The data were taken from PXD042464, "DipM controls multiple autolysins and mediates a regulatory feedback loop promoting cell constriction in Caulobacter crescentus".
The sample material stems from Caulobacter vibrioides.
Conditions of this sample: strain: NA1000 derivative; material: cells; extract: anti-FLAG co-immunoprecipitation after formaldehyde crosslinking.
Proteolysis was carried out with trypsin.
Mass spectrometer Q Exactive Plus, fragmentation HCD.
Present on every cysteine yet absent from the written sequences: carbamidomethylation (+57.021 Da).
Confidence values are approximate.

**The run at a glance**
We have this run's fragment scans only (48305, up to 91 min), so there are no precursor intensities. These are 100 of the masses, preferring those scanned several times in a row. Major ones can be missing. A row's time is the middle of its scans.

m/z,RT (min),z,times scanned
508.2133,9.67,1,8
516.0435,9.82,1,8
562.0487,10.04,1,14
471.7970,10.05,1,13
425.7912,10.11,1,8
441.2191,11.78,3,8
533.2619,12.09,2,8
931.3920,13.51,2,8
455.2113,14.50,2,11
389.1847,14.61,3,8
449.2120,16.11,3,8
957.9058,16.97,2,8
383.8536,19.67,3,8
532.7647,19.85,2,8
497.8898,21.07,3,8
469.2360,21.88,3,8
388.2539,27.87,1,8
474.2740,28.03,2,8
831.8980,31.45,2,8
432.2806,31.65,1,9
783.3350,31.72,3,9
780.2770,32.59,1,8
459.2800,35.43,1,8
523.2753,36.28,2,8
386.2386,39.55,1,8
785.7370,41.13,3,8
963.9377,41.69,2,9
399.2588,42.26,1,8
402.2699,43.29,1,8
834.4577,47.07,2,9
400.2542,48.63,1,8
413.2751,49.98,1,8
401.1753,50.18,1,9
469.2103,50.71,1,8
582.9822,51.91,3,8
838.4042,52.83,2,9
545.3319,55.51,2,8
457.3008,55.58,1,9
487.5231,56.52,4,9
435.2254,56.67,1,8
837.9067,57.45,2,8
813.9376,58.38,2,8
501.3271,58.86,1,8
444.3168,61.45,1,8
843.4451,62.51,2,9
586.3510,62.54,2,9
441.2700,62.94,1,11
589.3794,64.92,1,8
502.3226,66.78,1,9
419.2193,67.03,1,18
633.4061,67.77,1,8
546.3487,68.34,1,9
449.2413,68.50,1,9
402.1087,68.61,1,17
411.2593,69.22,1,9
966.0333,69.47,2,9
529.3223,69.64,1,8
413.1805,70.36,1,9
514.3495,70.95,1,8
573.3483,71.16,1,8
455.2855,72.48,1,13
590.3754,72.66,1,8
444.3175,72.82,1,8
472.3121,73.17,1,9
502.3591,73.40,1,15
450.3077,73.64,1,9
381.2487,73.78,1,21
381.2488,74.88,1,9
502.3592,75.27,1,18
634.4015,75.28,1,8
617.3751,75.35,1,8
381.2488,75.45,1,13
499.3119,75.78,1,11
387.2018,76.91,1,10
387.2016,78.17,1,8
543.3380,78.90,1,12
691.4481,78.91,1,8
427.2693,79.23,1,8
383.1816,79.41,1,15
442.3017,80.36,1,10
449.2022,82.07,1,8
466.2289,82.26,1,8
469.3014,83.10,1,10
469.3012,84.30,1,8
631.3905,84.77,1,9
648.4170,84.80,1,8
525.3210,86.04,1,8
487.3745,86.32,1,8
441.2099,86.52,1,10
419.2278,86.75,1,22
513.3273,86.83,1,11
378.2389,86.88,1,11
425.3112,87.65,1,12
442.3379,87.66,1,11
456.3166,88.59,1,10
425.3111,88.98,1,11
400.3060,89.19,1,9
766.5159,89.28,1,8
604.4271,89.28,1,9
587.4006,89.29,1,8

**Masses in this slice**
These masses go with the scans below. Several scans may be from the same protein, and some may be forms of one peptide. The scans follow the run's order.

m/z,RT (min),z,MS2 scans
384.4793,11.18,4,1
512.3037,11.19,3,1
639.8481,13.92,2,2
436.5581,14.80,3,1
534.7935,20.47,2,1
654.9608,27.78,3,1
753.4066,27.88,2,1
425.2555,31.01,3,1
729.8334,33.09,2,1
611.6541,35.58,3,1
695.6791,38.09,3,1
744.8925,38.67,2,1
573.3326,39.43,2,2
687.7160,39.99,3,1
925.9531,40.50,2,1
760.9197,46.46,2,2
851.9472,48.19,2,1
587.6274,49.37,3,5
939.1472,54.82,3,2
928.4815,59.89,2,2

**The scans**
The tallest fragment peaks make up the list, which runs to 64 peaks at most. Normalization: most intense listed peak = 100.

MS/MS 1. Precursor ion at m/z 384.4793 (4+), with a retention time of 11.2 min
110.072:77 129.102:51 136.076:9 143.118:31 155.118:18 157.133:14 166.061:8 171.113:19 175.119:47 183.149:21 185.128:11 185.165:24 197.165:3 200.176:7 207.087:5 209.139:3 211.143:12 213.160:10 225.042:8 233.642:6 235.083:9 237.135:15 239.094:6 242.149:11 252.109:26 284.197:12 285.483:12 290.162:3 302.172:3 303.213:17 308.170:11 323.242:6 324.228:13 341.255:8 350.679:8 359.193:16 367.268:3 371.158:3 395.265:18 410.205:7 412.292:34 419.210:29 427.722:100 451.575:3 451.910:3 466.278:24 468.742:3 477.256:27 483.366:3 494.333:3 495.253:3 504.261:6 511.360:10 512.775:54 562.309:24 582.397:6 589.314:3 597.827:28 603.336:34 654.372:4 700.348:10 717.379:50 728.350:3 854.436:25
Marked peaks: 110.07 immonium H; 136.08 immonium Y; 143.12 int(AV-CO); 157.13 int(LA-CO); 171.11 int(AV); 175.12 y(1); 185.13 int(LA); 185.17 int(VL-CO); 200.18 a(2); 209.14 int(VH-CO); 211.14 b(2)-NH3; 213.16 int(VL); 233.64 y(3)^2; 237.14 int(VH); 242.15 int(AVA); 252.11 int(HN); 284.20 int(VLA); 285.48 y(6)^3; 302.17 y(4)^2; 303.21 y(2); 308.17 int(AVH); 323.24 b(3)-H2O; 324.23 b(3)-NH3; 341.26 b(3); 350.68 y(5)-NH3^2; 359.19 y(5)^2; 395.27 b(4)-NH3; 412.29 b(4); 419.21 y(6)-NH3^2; 427.72 y(6)^2; 466.28 y(3); 468.74 y(7)-NH3^2; 477.26 y(7)^2; 483.37 a(5); 494.33 b(5)-NH3; 504.26 y(8)-NH3^2; 511.36 b(5); 512.78 y(8)^2; 562.31 y(9)^2; 582.40 b(6); 589.31 y(10)-NH3^2; 597.83 y(10)^2; 603.34 y(4); 654.37 y(11)^2; 700.35 y(5)-NH3; 717.38 y(5); 854.44 y(6)
Suggested sequence: KVLAVAVHNHYKR
ID confidence: 99%
From: ATP-dependent Clp protease ATP-binding subunit ClpX (clpX, B8GX14)

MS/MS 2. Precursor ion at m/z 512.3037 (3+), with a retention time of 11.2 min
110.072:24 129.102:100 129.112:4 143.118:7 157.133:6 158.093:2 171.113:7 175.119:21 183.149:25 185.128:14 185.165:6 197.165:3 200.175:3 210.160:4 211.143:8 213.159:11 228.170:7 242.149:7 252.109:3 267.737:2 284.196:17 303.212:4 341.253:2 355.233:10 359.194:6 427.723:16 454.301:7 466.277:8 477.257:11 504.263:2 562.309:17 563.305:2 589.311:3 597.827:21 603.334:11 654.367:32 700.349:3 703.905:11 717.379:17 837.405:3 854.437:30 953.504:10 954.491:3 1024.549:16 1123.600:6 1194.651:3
Same neutral mass as scan 1, at another charge and at about the same time. Shared peaks include that scan's y(5), y(5)^2, y(6), y(6)^2, y(7)^2, y(9)^2, y(10)^2 and y(11)^2.
Marked peaks: 110.07 immonium H; 129.11 immonium R; 143.12 int(AV-CO); 157.13 int(LA-CO); 158.09 y(1)-NH3; 171.11 int(AV); 175.12 y(1); 185.13 int(LA); 185.17 int(VL-CO); 200.18 a(2); 210.16 b(2)-H2O; 211.14 b(2)-NH3; 213.16 int(VL); 228.17 b(2); 242.15 int(AVA); 252.11 int(HN); 284.20 int(VLA); 303.21 y(2); 341.25 b(3); 355.23 int(LAVA); 359.19 y(5)^2; 427.72 y(6)^2; 466.28 y(3); 477.26 y(7)^2; 504.26 y(8)-NH3^2; 562.31 y(9)^2; 589.31 y(10)-NH3^2; 597.83 y(10)^2; 603.33 y(4); 654.37 y(11)^2; 700.35 y(5)-NH3; 703.91 y(12)^2; 717.38 y(5); 837.41 y(6)-NH3; 854.44 y(6); 953.50 y(7); 1024.55 y(8); 1123.60 y(9); 1194.65 y(10)
Suggested sequence: KVLAVAVHNHYKR
ID confidence: 99%
From: ATP-dependent Clp protease ATP-binding subunit ClpX (clpX, B8GX14)

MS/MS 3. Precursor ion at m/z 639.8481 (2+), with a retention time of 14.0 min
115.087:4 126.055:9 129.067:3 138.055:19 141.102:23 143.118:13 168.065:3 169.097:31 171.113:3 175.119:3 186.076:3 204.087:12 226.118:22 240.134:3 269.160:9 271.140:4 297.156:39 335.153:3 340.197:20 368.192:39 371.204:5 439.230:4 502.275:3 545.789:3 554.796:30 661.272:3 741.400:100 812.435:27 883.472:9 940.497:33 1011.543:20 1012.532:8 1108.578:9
Marked peaks: 129.07 int(AG); 141.10 int(PA-CO); 143.12 a(2); 169.10 int(PA); 171.11 b(2); 175.12 y(1); 226.12 int(PAG); 240.13 int(AAP); 271.14 int(AAQ); 297.16 int(PAGA); 368.19 int(PAAQ); 371.20 y(7)^2; 439.23 int(PAAQA); 502.28 y(4); 554.80 y(12)^2; 741.40 y(7); 812.44 y(8); 883.47 y(9); 940.50 y(10); 1011.54 y(11); 1108.58 y(12)
Suggested sequence: AVPAGAAPAAQAQR
ID confidence: 99%
From: Periplasmic multidrug efflux lipoprotein (CCNA_00851, A0A0H3C5Q7)

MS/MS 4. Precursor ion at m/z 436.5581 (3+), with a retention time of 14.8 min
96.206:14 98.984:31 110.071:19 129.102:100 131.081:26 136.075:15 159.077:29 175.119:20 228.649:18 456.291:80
Marked peaks: 131.08 a(2); 136.08 immonium Y; 159.08 b(2); 175.12 y(1); 228.65 y(4)^2; 456.29 y(4)
Suggested sequence: TGTGEKYDPAIR
ID confidence: 90%
From: Probable peptidoglycan D,D-transpeptidase FtsI (ftsI, B8H0A0)

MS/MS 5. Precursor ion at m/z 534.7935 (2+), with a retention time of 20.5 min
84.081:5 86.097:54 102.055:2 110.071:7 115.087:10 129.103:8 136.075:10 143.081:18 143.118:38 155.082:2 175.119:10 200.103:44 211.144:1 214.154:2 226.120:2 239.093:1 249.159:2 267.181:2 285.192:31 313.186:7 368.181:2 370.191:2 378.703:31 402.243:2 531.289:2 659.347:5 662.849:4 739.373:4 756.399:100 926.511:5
Marked peaks: 86.10 immonium L/I; 102.06 immonium E; 115.09 a(2); 143.08 b(2); 175.12 y(1); 200.10 b(3); 211.14 int(IP); 226.12 int(PQ); 285.19 a(4); 313.19 b(4); 370.19 y(6)-NH3^2; 378.70 y(6)^2; 402.24 y(3); 531.29 y(4); 659.35 y(5); 739.37 y(6)-NH3; 756.40 y(6); 926.51 y(8)
Suggested sequence: AAGIPQENIR
ID confidence: 99%
From: Transcriptional regulator xylR (xylR, A0A0H3CCI6)

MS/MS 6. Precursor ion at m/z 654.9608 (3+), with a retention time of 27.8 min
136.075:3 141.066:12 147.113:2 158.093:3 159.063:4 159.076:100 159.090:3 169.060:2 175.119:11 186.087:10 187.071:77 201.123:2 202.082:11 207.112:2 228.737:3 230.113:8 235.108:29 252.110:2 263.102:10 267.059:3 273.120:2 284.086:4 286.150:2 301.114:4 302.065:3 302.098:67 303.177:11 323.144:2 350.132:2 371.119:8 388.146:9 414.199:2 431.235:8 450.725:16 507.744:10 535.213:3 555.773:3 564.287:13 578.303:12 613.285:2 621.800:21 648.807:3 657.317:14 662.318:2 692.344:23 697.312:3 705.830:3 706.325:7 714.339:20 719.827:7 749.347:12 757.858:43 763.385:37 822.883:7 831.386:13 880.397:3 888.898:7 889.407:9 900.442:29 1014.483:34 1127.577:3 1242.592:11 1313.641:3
Marked peaks: 158.09 y(1)-NH3; 159.08 a(2); 169.06 b(2)-H2O; 175.12 y(1); 186.09 int(NA); 187.07 b(2); 202.08 int(SN); 207.11 int(FS-CO); 235.11 int(FS); 252.11 int(NH); 263.10 int(DF); 273.12 int(SNA); 284.09 b(3)-H2O; 286.15 y(3)-NH3; 301.11 int(NAD); 302.10 b(3); 303.18 y(3); 323.14 int(NHA); 350.13 int(DFS); 388.15 int(SNAD); 414.20 int(NADI); 431.24 y(4); 450.73 y(8)^2; 507.74 y(9)^2; 555.77 y(10)-NH3^2; 564.29 y(10)^2; 578.30 y(5); 613.29 y(11)-NH3^2; 621.80 y(11)^2; 648.81 y(12)-NH3^2; 657.32 y(12)^2; 692.34 y(6); 705.83 y(13)-NH3^2; 714.34 y(13)^2; 749.35 y(14)-NH3^2; 757.86 y(14)^2; 763.39 y(7); 822.88 y(15)-NH3^2; 831.39 y(15)^2; 880.40 y(16)-NH3^2; 888.90 y(16)^2; 889.41 y(16)^2 13C; 900.44 y(8); 1014.48 y(9); 1127.58 y(10); 1242.59 y(11); 1313.64 y(12)
Suggested sequence: DADFSNADINHANFQGAR
ID confidence: 99%
From: Pentapeptide repeats containing protein (CCNA_01968, A0A0H3CAS8)

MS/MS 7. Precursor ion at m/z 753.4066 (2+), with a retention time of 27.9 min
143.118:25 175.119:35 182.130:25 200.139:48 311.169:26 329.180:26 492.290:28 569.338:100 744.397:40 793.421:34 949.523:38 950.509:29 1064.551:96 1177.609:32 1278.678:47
Marked peaks: 175.12 y(1); 200.14 a(2); 311.17 b(3)-H2O; 329.18 b(3); 569.34 y(5); 744.40 precursor-H2O^2; 793.42 y(7); 949.52 y(9); 1064.55 y(10); 1177.61 y(11); 1278.68 y(12)
Suggested sequence: QVTIDGVSHPLSPR
ID confidence: 99%
From: MoxR-like ATPase (CCNA_00601, A0A0H3C7C5)

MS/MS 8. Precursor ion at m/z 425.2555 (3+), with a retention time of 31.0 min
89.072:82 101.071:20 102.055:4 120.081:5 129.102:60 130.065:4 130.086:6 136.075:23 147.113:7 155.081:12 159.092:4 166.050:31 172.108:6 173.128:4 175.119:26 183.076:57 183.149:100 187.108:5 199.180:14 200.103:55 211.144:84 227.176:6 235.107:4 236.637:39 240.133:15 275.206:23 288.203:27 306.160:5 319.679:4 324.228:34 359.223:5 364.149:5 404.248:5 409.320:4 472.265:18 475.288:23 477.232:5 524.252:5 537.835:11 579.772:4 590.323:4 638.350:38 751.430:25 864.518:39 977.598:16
Marked peaks: 101.07 immonium Q; 102.06 immonium E; 129.10 y(1)-H2O; 130.09 y(1)-NH3; 136.08 immonium Y; 147.11 y(1); 172.11 a(2); 183.08 b(2)-NH3; 200.10 b(2); 275.21 y(2); 319.68 y(5)^2; 324.23 int(PLL); 364.15 int(YAE); 404.25 y(3); 475.29 y(4); 477.23 int(IYAE); 537.84 y(9)^2; 638.35 y(5); 751.43 y(6); 864.52 y(7); 977.60 y(8)
Suggested sequence: AQPLLIYAEKK
ID confidence: 99%
From: ATP-dependent Clp protease ATP-binding subunit ClpX (clpX, B8GX14)

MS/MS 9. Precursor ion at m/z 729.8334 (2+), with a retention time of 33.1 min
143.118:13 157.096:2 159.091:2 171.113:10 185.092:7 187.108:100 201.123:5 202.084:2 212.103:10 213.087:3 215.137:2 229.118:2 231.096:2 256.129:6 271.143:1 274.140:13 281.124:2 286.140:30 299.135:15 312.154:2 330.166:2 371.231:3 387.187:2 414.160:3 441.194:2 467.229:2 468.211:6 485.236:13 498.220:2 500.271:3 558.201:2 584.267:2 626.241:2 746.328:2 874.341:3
Marked peaks: 143.12 a(2); 157.10 int(SP-CO); 171.11 b(2); 185.09 int(SP); 187.11 y(2); 201.12 int(ID-CO); 202.08 int(NS); 212.10 int(PN); 213.09 int(DP); 215.14 int(IT); 229.12 int(ID); 231.10 int(TE); 256.13 y(3)-H2O; 274.14 y(3); 281.12 int(PNS-H2O); 286.14 b(3); 299.14 int(PNS); 312.15 int(DIT-H2O); 330.17 int(DIT); 414.16 int(DPNS); 467.23 y(5)-H2O; 468.21 y(5)-NH3; 485.24 y(5); 500.27 b(5)
Suggested sequence: GIDITEETDPNSPA
ID confidence: 90%
From: Amino acid permease (CCNA_01242, A0A0H3C7N3)

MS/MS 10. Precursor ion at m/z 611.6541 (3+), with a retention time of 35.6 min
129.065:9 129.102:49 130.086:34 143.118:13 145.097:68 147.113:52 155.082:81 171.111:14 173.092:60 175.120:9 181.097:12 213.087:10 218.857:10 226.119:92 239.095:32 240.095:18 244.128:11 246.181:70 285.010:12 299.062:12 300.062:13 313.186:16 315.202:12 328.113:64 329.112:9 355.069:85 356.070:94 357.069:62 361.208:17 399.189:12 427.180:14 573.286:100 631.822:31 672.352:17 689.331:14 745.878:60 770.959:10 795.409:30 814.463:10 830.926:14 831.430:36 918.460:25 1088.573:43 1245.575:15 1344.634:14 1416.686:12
Marked peaks: 129.10 y(1)-H2O; 130.09 y(1)-NH3; 143.12 int(AV-CO); 145.10 a(2); 147.11 y(1); 155.08 b(2)-H2O; 171.11 int(AV); 173.09 b(2); 213.09 int(PD); 226.12 b(3)-H2O; 244.13 b(3); 246.18 y(2); 328.11 int(PDD); 361.21 y(3); 427.18 int(VPDD); 573.29 y(5); 631.82 y(11)^2; 672.35 y(6); 689.33 y(12)^2; 745.88 y(13)^2; 795.41 y(14)^2; 830.93 y(15)^2
Suggested sequence: ATAVLDGRDYVVPDDVK
ID confidence: 99%
From: MoxR-like ATPase (CCNA_00601, A0A0H3C7C5)

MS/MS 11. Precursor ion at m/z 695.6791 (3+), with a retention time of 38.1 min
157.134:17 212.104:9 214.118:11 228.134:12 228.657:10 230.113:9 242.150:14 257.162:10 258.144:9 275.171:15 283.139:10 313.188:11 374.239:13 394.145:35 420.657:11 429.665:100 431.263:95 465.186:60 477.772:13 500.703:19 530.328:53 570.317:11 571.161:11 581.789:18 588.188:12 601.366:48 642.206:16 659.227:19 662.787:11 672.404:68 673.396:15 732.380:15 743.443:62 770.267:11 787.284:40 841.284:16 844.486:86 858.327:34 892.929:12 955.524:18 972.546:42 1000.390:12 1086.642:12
Marked peaks: 212.10 int(QT-H2O); 214.12 int(AAA); 228.13 int(VQ); 230.11 int(QT); 242.15 int(LQ); 257.16 y(2)-H2O; 258.14 y(2)-NH3; 275.17 y(2); 313.19 int(ALQ); 374.24 y(3); 431.26 y(4); 477.77 y(10)-H2O^2; 530.33 y(5); 571.16 b(5)-NH3; 588.19 b(5); 601.37 y(6); 642.21 b(6)-NH3; 659.23 b(6); 672.40 y(7); 743.44 y(8); 787.28 b(7); 844.49 y(9); 858.33 b(8); 955.52 y(10)-NH3; 972.55 y(10); 1000.39 b(10)
Suggested sequence: QDNDDAQAAALQTAAAVGVQK
ID confidence: 99%
From: Periplasmic multidrug efflux lipoprotein (CCNA_00851, A0A0H3C5Q7)

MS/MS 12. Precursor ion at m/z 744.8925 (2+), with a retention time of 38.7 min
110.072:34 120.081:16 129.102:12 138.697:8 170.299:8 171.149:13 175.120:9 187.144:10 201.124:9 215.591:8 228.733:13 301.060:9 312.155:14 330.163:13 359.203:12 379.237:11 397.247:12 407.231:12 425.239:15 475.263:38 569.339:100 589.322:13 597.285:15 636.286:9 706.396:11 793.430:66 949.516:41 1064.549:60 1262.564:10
Compared with scan 7, this peptide measures about 17.03 Da lighter. Recurring here: scan 7's y(1), y(5), y(7), y(9) and y(10). Shifted by that mass: scan 7's b(3) to 312.16.
Marked peaks: 110.07 immonium H; 175.12 y(1); 201.12 int(VT); 312.16 b(3); 330.16 int(TID); 359.20 y(3); 397.25 a(4); 407.23 b(4)-H2O; 425.24 b(4); 475.26 y(9)^2; 569.34 y(5); 589.32 y(11)^2; 597.29 b(6); 706.40 y(6); 793.43 y(7); 949.52 y(9); 1064.55 y(10)
Suggested sequence: (pyro)-QVTIDGVSHPLSPR
ID confidence: 99%
From: MoxR-like ATPase (CCNA_00601, A0A0H3C7C5)

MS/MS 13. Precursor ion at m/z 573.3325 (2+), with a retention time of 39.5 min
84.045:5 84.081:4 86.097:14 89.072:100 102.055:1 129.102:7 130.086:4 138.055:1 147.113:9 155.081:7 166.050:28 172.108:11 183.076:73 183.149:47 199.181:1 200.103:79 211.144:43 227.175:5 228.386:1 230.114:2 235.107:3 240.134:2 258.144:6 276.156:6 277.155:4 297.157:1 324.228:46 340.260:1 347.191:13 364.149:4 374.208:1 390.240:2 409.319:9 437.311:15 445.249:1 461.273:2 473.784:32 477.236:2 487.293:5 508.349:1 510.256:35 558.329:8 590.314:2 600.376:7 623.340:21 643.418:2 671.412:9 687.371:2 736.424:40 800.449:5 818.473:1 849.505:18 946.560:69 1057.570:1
Against scan 8, this peptide measures about 128.09 Da lighter. The peaks in common include scan 8's b(2) and y(1). Moved by the same mass: scan 8's y(3) to 276.16 (y(2) here), y(4) to 347.19 (y(3) here), y(5) to 510.26 (y(4) here), y(6) to 623.34 (y(5) here), y(7) to 736.42 (y(6) here).
Marked peaks: 84.05 immonium E-H2O; 84.08 immonium K-NH3; 86.10 immonium L/I; 102.06 immonium E; 129.10 y(1)-H2O; 130.09 y(1)-NH3; 147.11 y(1); 172.11 a(2); 183.08 b(2)-NH3; 183.15 int(PL-CO); 199.18 int(LL-CO); 200.10 b(2); 211.14 int(PL); 227.18 int(LL); 235.11 int(YA); 258.14 y(2)-H2O; 276.16 y(2); 277.16 int(IY); 297.16 b(3); 324.23 int(PLL); 340.26 int(LLI); 347.19 y(3); 364.15 int(YAE); 390.24 int(LIY); 437.31 int(PLLI); 461.27 int(LIYA); 473.78 y(8)^2; 477.24 int(IYAE); 510.26 y(4); 600.38 int(PLLIY); 623.34 y(5); 671.41 int(PLLIYA); 736.42 y(6); 849.51 y(7); 946.56 y(8)
Suggested sequence: AQPLLIYAEK
ID confidence: 99%
From: ATP-dependent Clp protease ATP-binding subunit ClpX (clpX, B8GX14)

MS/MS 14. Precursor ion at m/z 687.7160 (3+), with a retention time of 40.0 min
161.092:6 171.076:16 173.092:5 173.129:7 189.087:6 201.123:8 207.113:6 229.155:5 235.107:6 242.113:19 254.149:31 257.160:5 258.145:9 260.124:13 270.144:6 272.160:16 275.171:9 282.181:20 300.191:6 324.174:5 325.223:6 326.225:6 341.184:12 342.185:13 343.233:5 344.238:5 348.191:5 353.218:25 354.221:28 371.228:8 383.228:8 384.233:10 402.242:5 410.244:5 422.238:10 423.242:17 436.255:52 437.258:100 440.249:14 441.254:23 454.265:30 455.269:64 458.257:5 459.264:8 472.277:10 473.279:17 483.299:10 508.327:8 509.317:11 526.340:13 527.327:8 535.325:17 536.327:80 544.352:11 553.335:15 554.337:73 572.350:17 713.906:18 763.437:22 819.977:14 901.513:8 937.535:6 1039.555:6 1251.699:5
Marked peaks: 161.09 a(2); 171.08 b(2)-H2O; 189.09 b(2); 242.11 b(3)-H2O; 257.16 y(2)-H2O; 258.15 y(2)-NH3; 260.12 b(3); 275.17 y(2); 371.23 y(3)-NH3; 713.91 y(13)^2; 763.44 y(14)^2; 819.98 y(15)^2; 901.51 y(16)^2
Suggested sequence: TSAYLVSEVRPQVSGVIQK
ID confidence: 90%
From: Periplasmic multidrug efflux lipoprotein (CCNA_00851, A0A0H3C5Q7)

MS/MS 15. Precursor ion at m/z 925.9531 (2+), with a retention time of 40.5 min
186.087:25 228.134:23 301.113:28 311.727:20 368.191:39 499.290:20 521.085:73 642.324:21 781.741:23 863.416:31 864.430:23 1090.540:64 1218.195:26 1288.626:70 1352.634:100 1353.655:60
Marked peaks: 186.09 b(2); 301.11 b(3); 863.42 y(9); 1090.54 y(11)
Suggested sequence: NADLTM(ox)VNLSGADLSSAR
ID confidence: 60%
From: Pentapeptide repeats containing protein (CCNA_01968, A0A0H3CAS8), if the peptide is right

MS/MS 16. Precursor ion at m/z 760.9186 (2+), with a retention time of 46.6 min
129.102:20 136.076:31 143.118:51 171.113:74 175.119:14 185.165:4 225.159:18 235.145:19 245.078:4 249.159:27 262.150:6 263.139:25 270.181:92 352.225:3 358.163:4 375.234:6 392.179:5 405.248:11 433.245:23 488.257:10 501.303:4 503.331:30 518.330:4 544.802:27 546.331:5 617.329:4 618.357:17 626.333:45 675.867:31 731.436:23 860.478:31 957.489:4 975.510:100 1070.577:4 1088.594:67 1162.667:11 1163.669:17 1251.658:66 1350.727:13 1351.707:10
Marked peaks: 136.08 immonium Y; 143.12 a(2); 171.11 b(2); 175.12 y(1); 235.15 int(VY-CO); 245.08 int(DE); 262.15 y(2); 263.14 int(VY); 270.18 b(3); 358.16 int(IDE); 375.23 y(3); 392.18 int(YID); 405.25 a(4); 433.25 b(4); 488.26 y(8)^2; 503.33 y(4); 518.33 a(5); 544.80 y(9)^2; 546.33 b(5); 617.33 y(10)-H2O^2; 618.36 y(5); 626.33 y(10)^2; 675.87 y(11)^2; 731.44 y(6); 860.48 y(7); 975.51 y(8); 1070.58 y(9)-H2O; 1088.59 y(9); 1251.66 y(10); 1350.73 y(11)
Suggested sequence: GIVYIDEIDKISR
ID confidence: 99%
From: ATP-dependent Clp protease ATP-binding subunit ClpX (clpX, B8GX14)

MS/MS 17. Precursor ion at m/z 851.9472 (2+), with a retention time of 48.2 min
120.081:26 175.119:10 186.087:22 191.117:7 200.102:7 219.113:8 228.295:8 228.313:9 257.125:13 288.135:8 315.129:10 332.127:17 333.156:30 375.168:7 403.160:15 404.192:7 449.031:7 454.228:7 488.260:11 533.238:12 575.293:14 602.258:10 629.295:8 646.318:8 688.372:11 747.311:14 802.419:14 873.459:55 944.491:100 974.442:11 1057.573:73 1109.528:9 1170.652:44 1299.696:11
Marked peaks: 120.08 immonium F; 175.12 y(1); 186.09 int(AN); 191.12 a(2); 219.11 b(2); 257.13 int(ANA); 315.13 int(NAE); 333.16 b(3); 404.19 b(4); 488.26 y(5); 533.24 b(5); 575.29 y(6); 629.30 b(6)-NH3; 646.32 b(6); 688.37 y(7); 802.42 y(8); 873.46 y(9); 944.49 y(10); 1057.57 y(11); 1170.65 y(12); 1299.70 y(13)
Suggested sequence: FANAELIAANLSGANAR
ID confidence: 99%
From: Pentapeptide repeats containing protein (CCNA_01968, A0A0H3CAS8)

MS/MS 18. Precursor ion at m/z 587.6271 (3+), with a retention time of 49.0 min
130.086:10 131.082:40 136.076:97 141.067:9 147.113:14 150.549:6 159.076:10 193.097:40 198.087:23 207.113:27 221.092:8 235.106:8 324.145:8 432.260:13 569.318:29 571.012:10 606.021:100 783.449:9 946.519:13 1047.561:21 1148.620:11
Marked peaks: 130.09 y(1)-NH3; 136.08 immonium Y; 147.11 y(1); 783.45 b(8); 946.52 b(9)
Suggested sequence: LNRAAASVYEM(ox)GSTFK
ID confidence: 60%
From: Probable peptidoglycan D,D-transpeptidase FtsI (ftsI, B8H0A0), if the peptide is right

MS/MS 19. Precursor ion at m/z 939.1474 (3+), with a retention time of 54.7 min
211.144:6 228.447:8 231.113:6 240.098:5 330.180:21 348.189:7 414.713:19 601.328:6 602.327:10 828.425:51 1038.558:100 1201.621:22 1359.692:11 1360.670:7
Marked peaks: 211.14 int(PI); 231.11 b(2)-H2O; 330.18 b(3)-H2O; 348.19 b(3); 414.71 y(7)^2; 601.33 b(6)-H2O; 602.33 y(5); 828.43 y(7); 1038.56 y(9); 1201.62 y(10); 1359.69 y(12)
Suggested sequence: FTVVATQNPIEQQGTYPLPEAQLDR
ID confidence: 90%
From: MoxR-like ATPase (CCNA_00601, A0A0H3C7C5)

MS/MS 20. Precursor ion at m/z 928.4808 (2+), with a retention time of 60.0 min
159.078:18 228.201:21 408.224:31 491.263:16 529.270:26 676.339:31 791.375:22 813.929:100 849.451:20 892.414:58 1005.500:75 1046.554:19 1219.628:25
Marked peaks: 159.08 b(2); 408.22 int(PGGPV); 529.27 y(5); 676.34 y(6); 791.38 y(7); 813.93 y(16)^2; 849.45 y(17)^2; 892.41 y(8); 1005.50 y(9); 1219.63 y(11)
Suggested sequence: SAAPGGPVTLITDFPDAAR
ID confidence: 90%
From: Probable cytosol aminopeptidase (pepA, A0A0H3C759)

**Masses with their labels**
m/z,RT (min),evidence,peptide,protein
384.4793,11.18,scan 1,KVLAVAVHNHYKR,clpX
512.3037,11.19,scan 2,KVLAVAVHNHYKR,clpX
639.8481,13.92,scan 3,AVPAGAAPAAQAQR,Periplasmic multidrug efflux lipoprotein (A0A0H3C5Q7)
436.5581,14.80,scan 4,TGTGEKYDPAIR,ftsI
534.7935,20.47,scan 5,AAGIPQENIR,xylR
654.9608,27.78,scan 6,DADFSNADINHANFQGAR,Pentapeptide repeats containing protein (A0A0H3CAS8)
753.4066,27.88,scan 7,QVTIDGVSHPLSPR,MoxR-like ATPase (A0A0H3C7C5)
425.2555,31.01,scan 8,AQPLLIYAEKK,clpX
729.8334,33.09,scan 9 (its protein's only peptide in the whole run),GIDITEETDPNSPA,Amino acid permease (A0A0H3C7N3) (rests on one peptide)
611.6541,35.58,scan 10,ATAVLDGRDYVVPDDVK,MoxR-like ATPase (A0A0H3C7C5)
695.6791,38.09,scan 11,QDNDDAQAAALQTAAAVGVQK,Periplasmic multidrug efflux lipoprotein (A0A0H3C5Q7)
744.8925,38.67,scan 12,(pyro)-QVTIDGVSHPLSPR,MoxR-like ATPase (A0A0H3C7C5)
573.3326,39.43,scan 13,AQPLLIYAEK,clpX
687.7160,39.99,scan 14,TSAYLVSEVRPQVSGVIQK,Periplasmic multidrug efflux lipoprotein (A0A0H3C5Q7)
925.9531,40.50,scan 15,NADLTM(ox)VNLSGADLSSAR (uncertain),"Pentapeptide repeats containing protein (A0A0H3CAS8), if the peptide is right"
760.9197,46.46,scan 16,GIVYIDEIDKISR,clpX
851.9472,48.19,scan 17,FANAELIAANLSGANAR,Pentapeptide repeats containing protein (A0A0H3CAS8)
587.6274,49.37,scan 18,LNRAAASVYEM(ox)GSTFK (uncertain),"ftsI, if the peptide is right"
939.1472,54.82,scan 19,FTVVATQNPIEQQGTYPLPEAQLDR,MoxR-like ATPase (A0A0H3C7C5)
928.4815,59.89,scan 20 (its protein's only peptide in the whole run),SAAPGGPVTLITDFPDAAR,pepA (rests on one peptide)

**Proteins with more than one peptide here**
- Scans 1, 2, 8, 13 and 16: 4 peptides of ATP-dependent Clp protease ATP-binding subunit ClpX (clpX, B8GX14). These scans cover residues 85-97, 178-190 and 404-414 of its 420 residues.
- Scans 3, 11 and 14: 3 peptides of Periplasmic multidrug efflux lipoprotein (CCNA_00851, A0A0H3C5Q7). These scans cover residues 62-80, 143-163 and 375-388 of its 388 residues.
- Scans 6 and 17: 2 peptides of Pentapeptide repeats containing protein (CCNA_01968, A0A0H3CAS8). These scans cover residues 151-185 of its 289 residues. Scan 15 may belong here too.
- Scans 7, 10, 12 and 19: 3 peptides of MoxR-like ATPase (CCNA_00601, A0A0H3C7C5). These scans cover residues 134-172 and 268-284 of its 323 residues.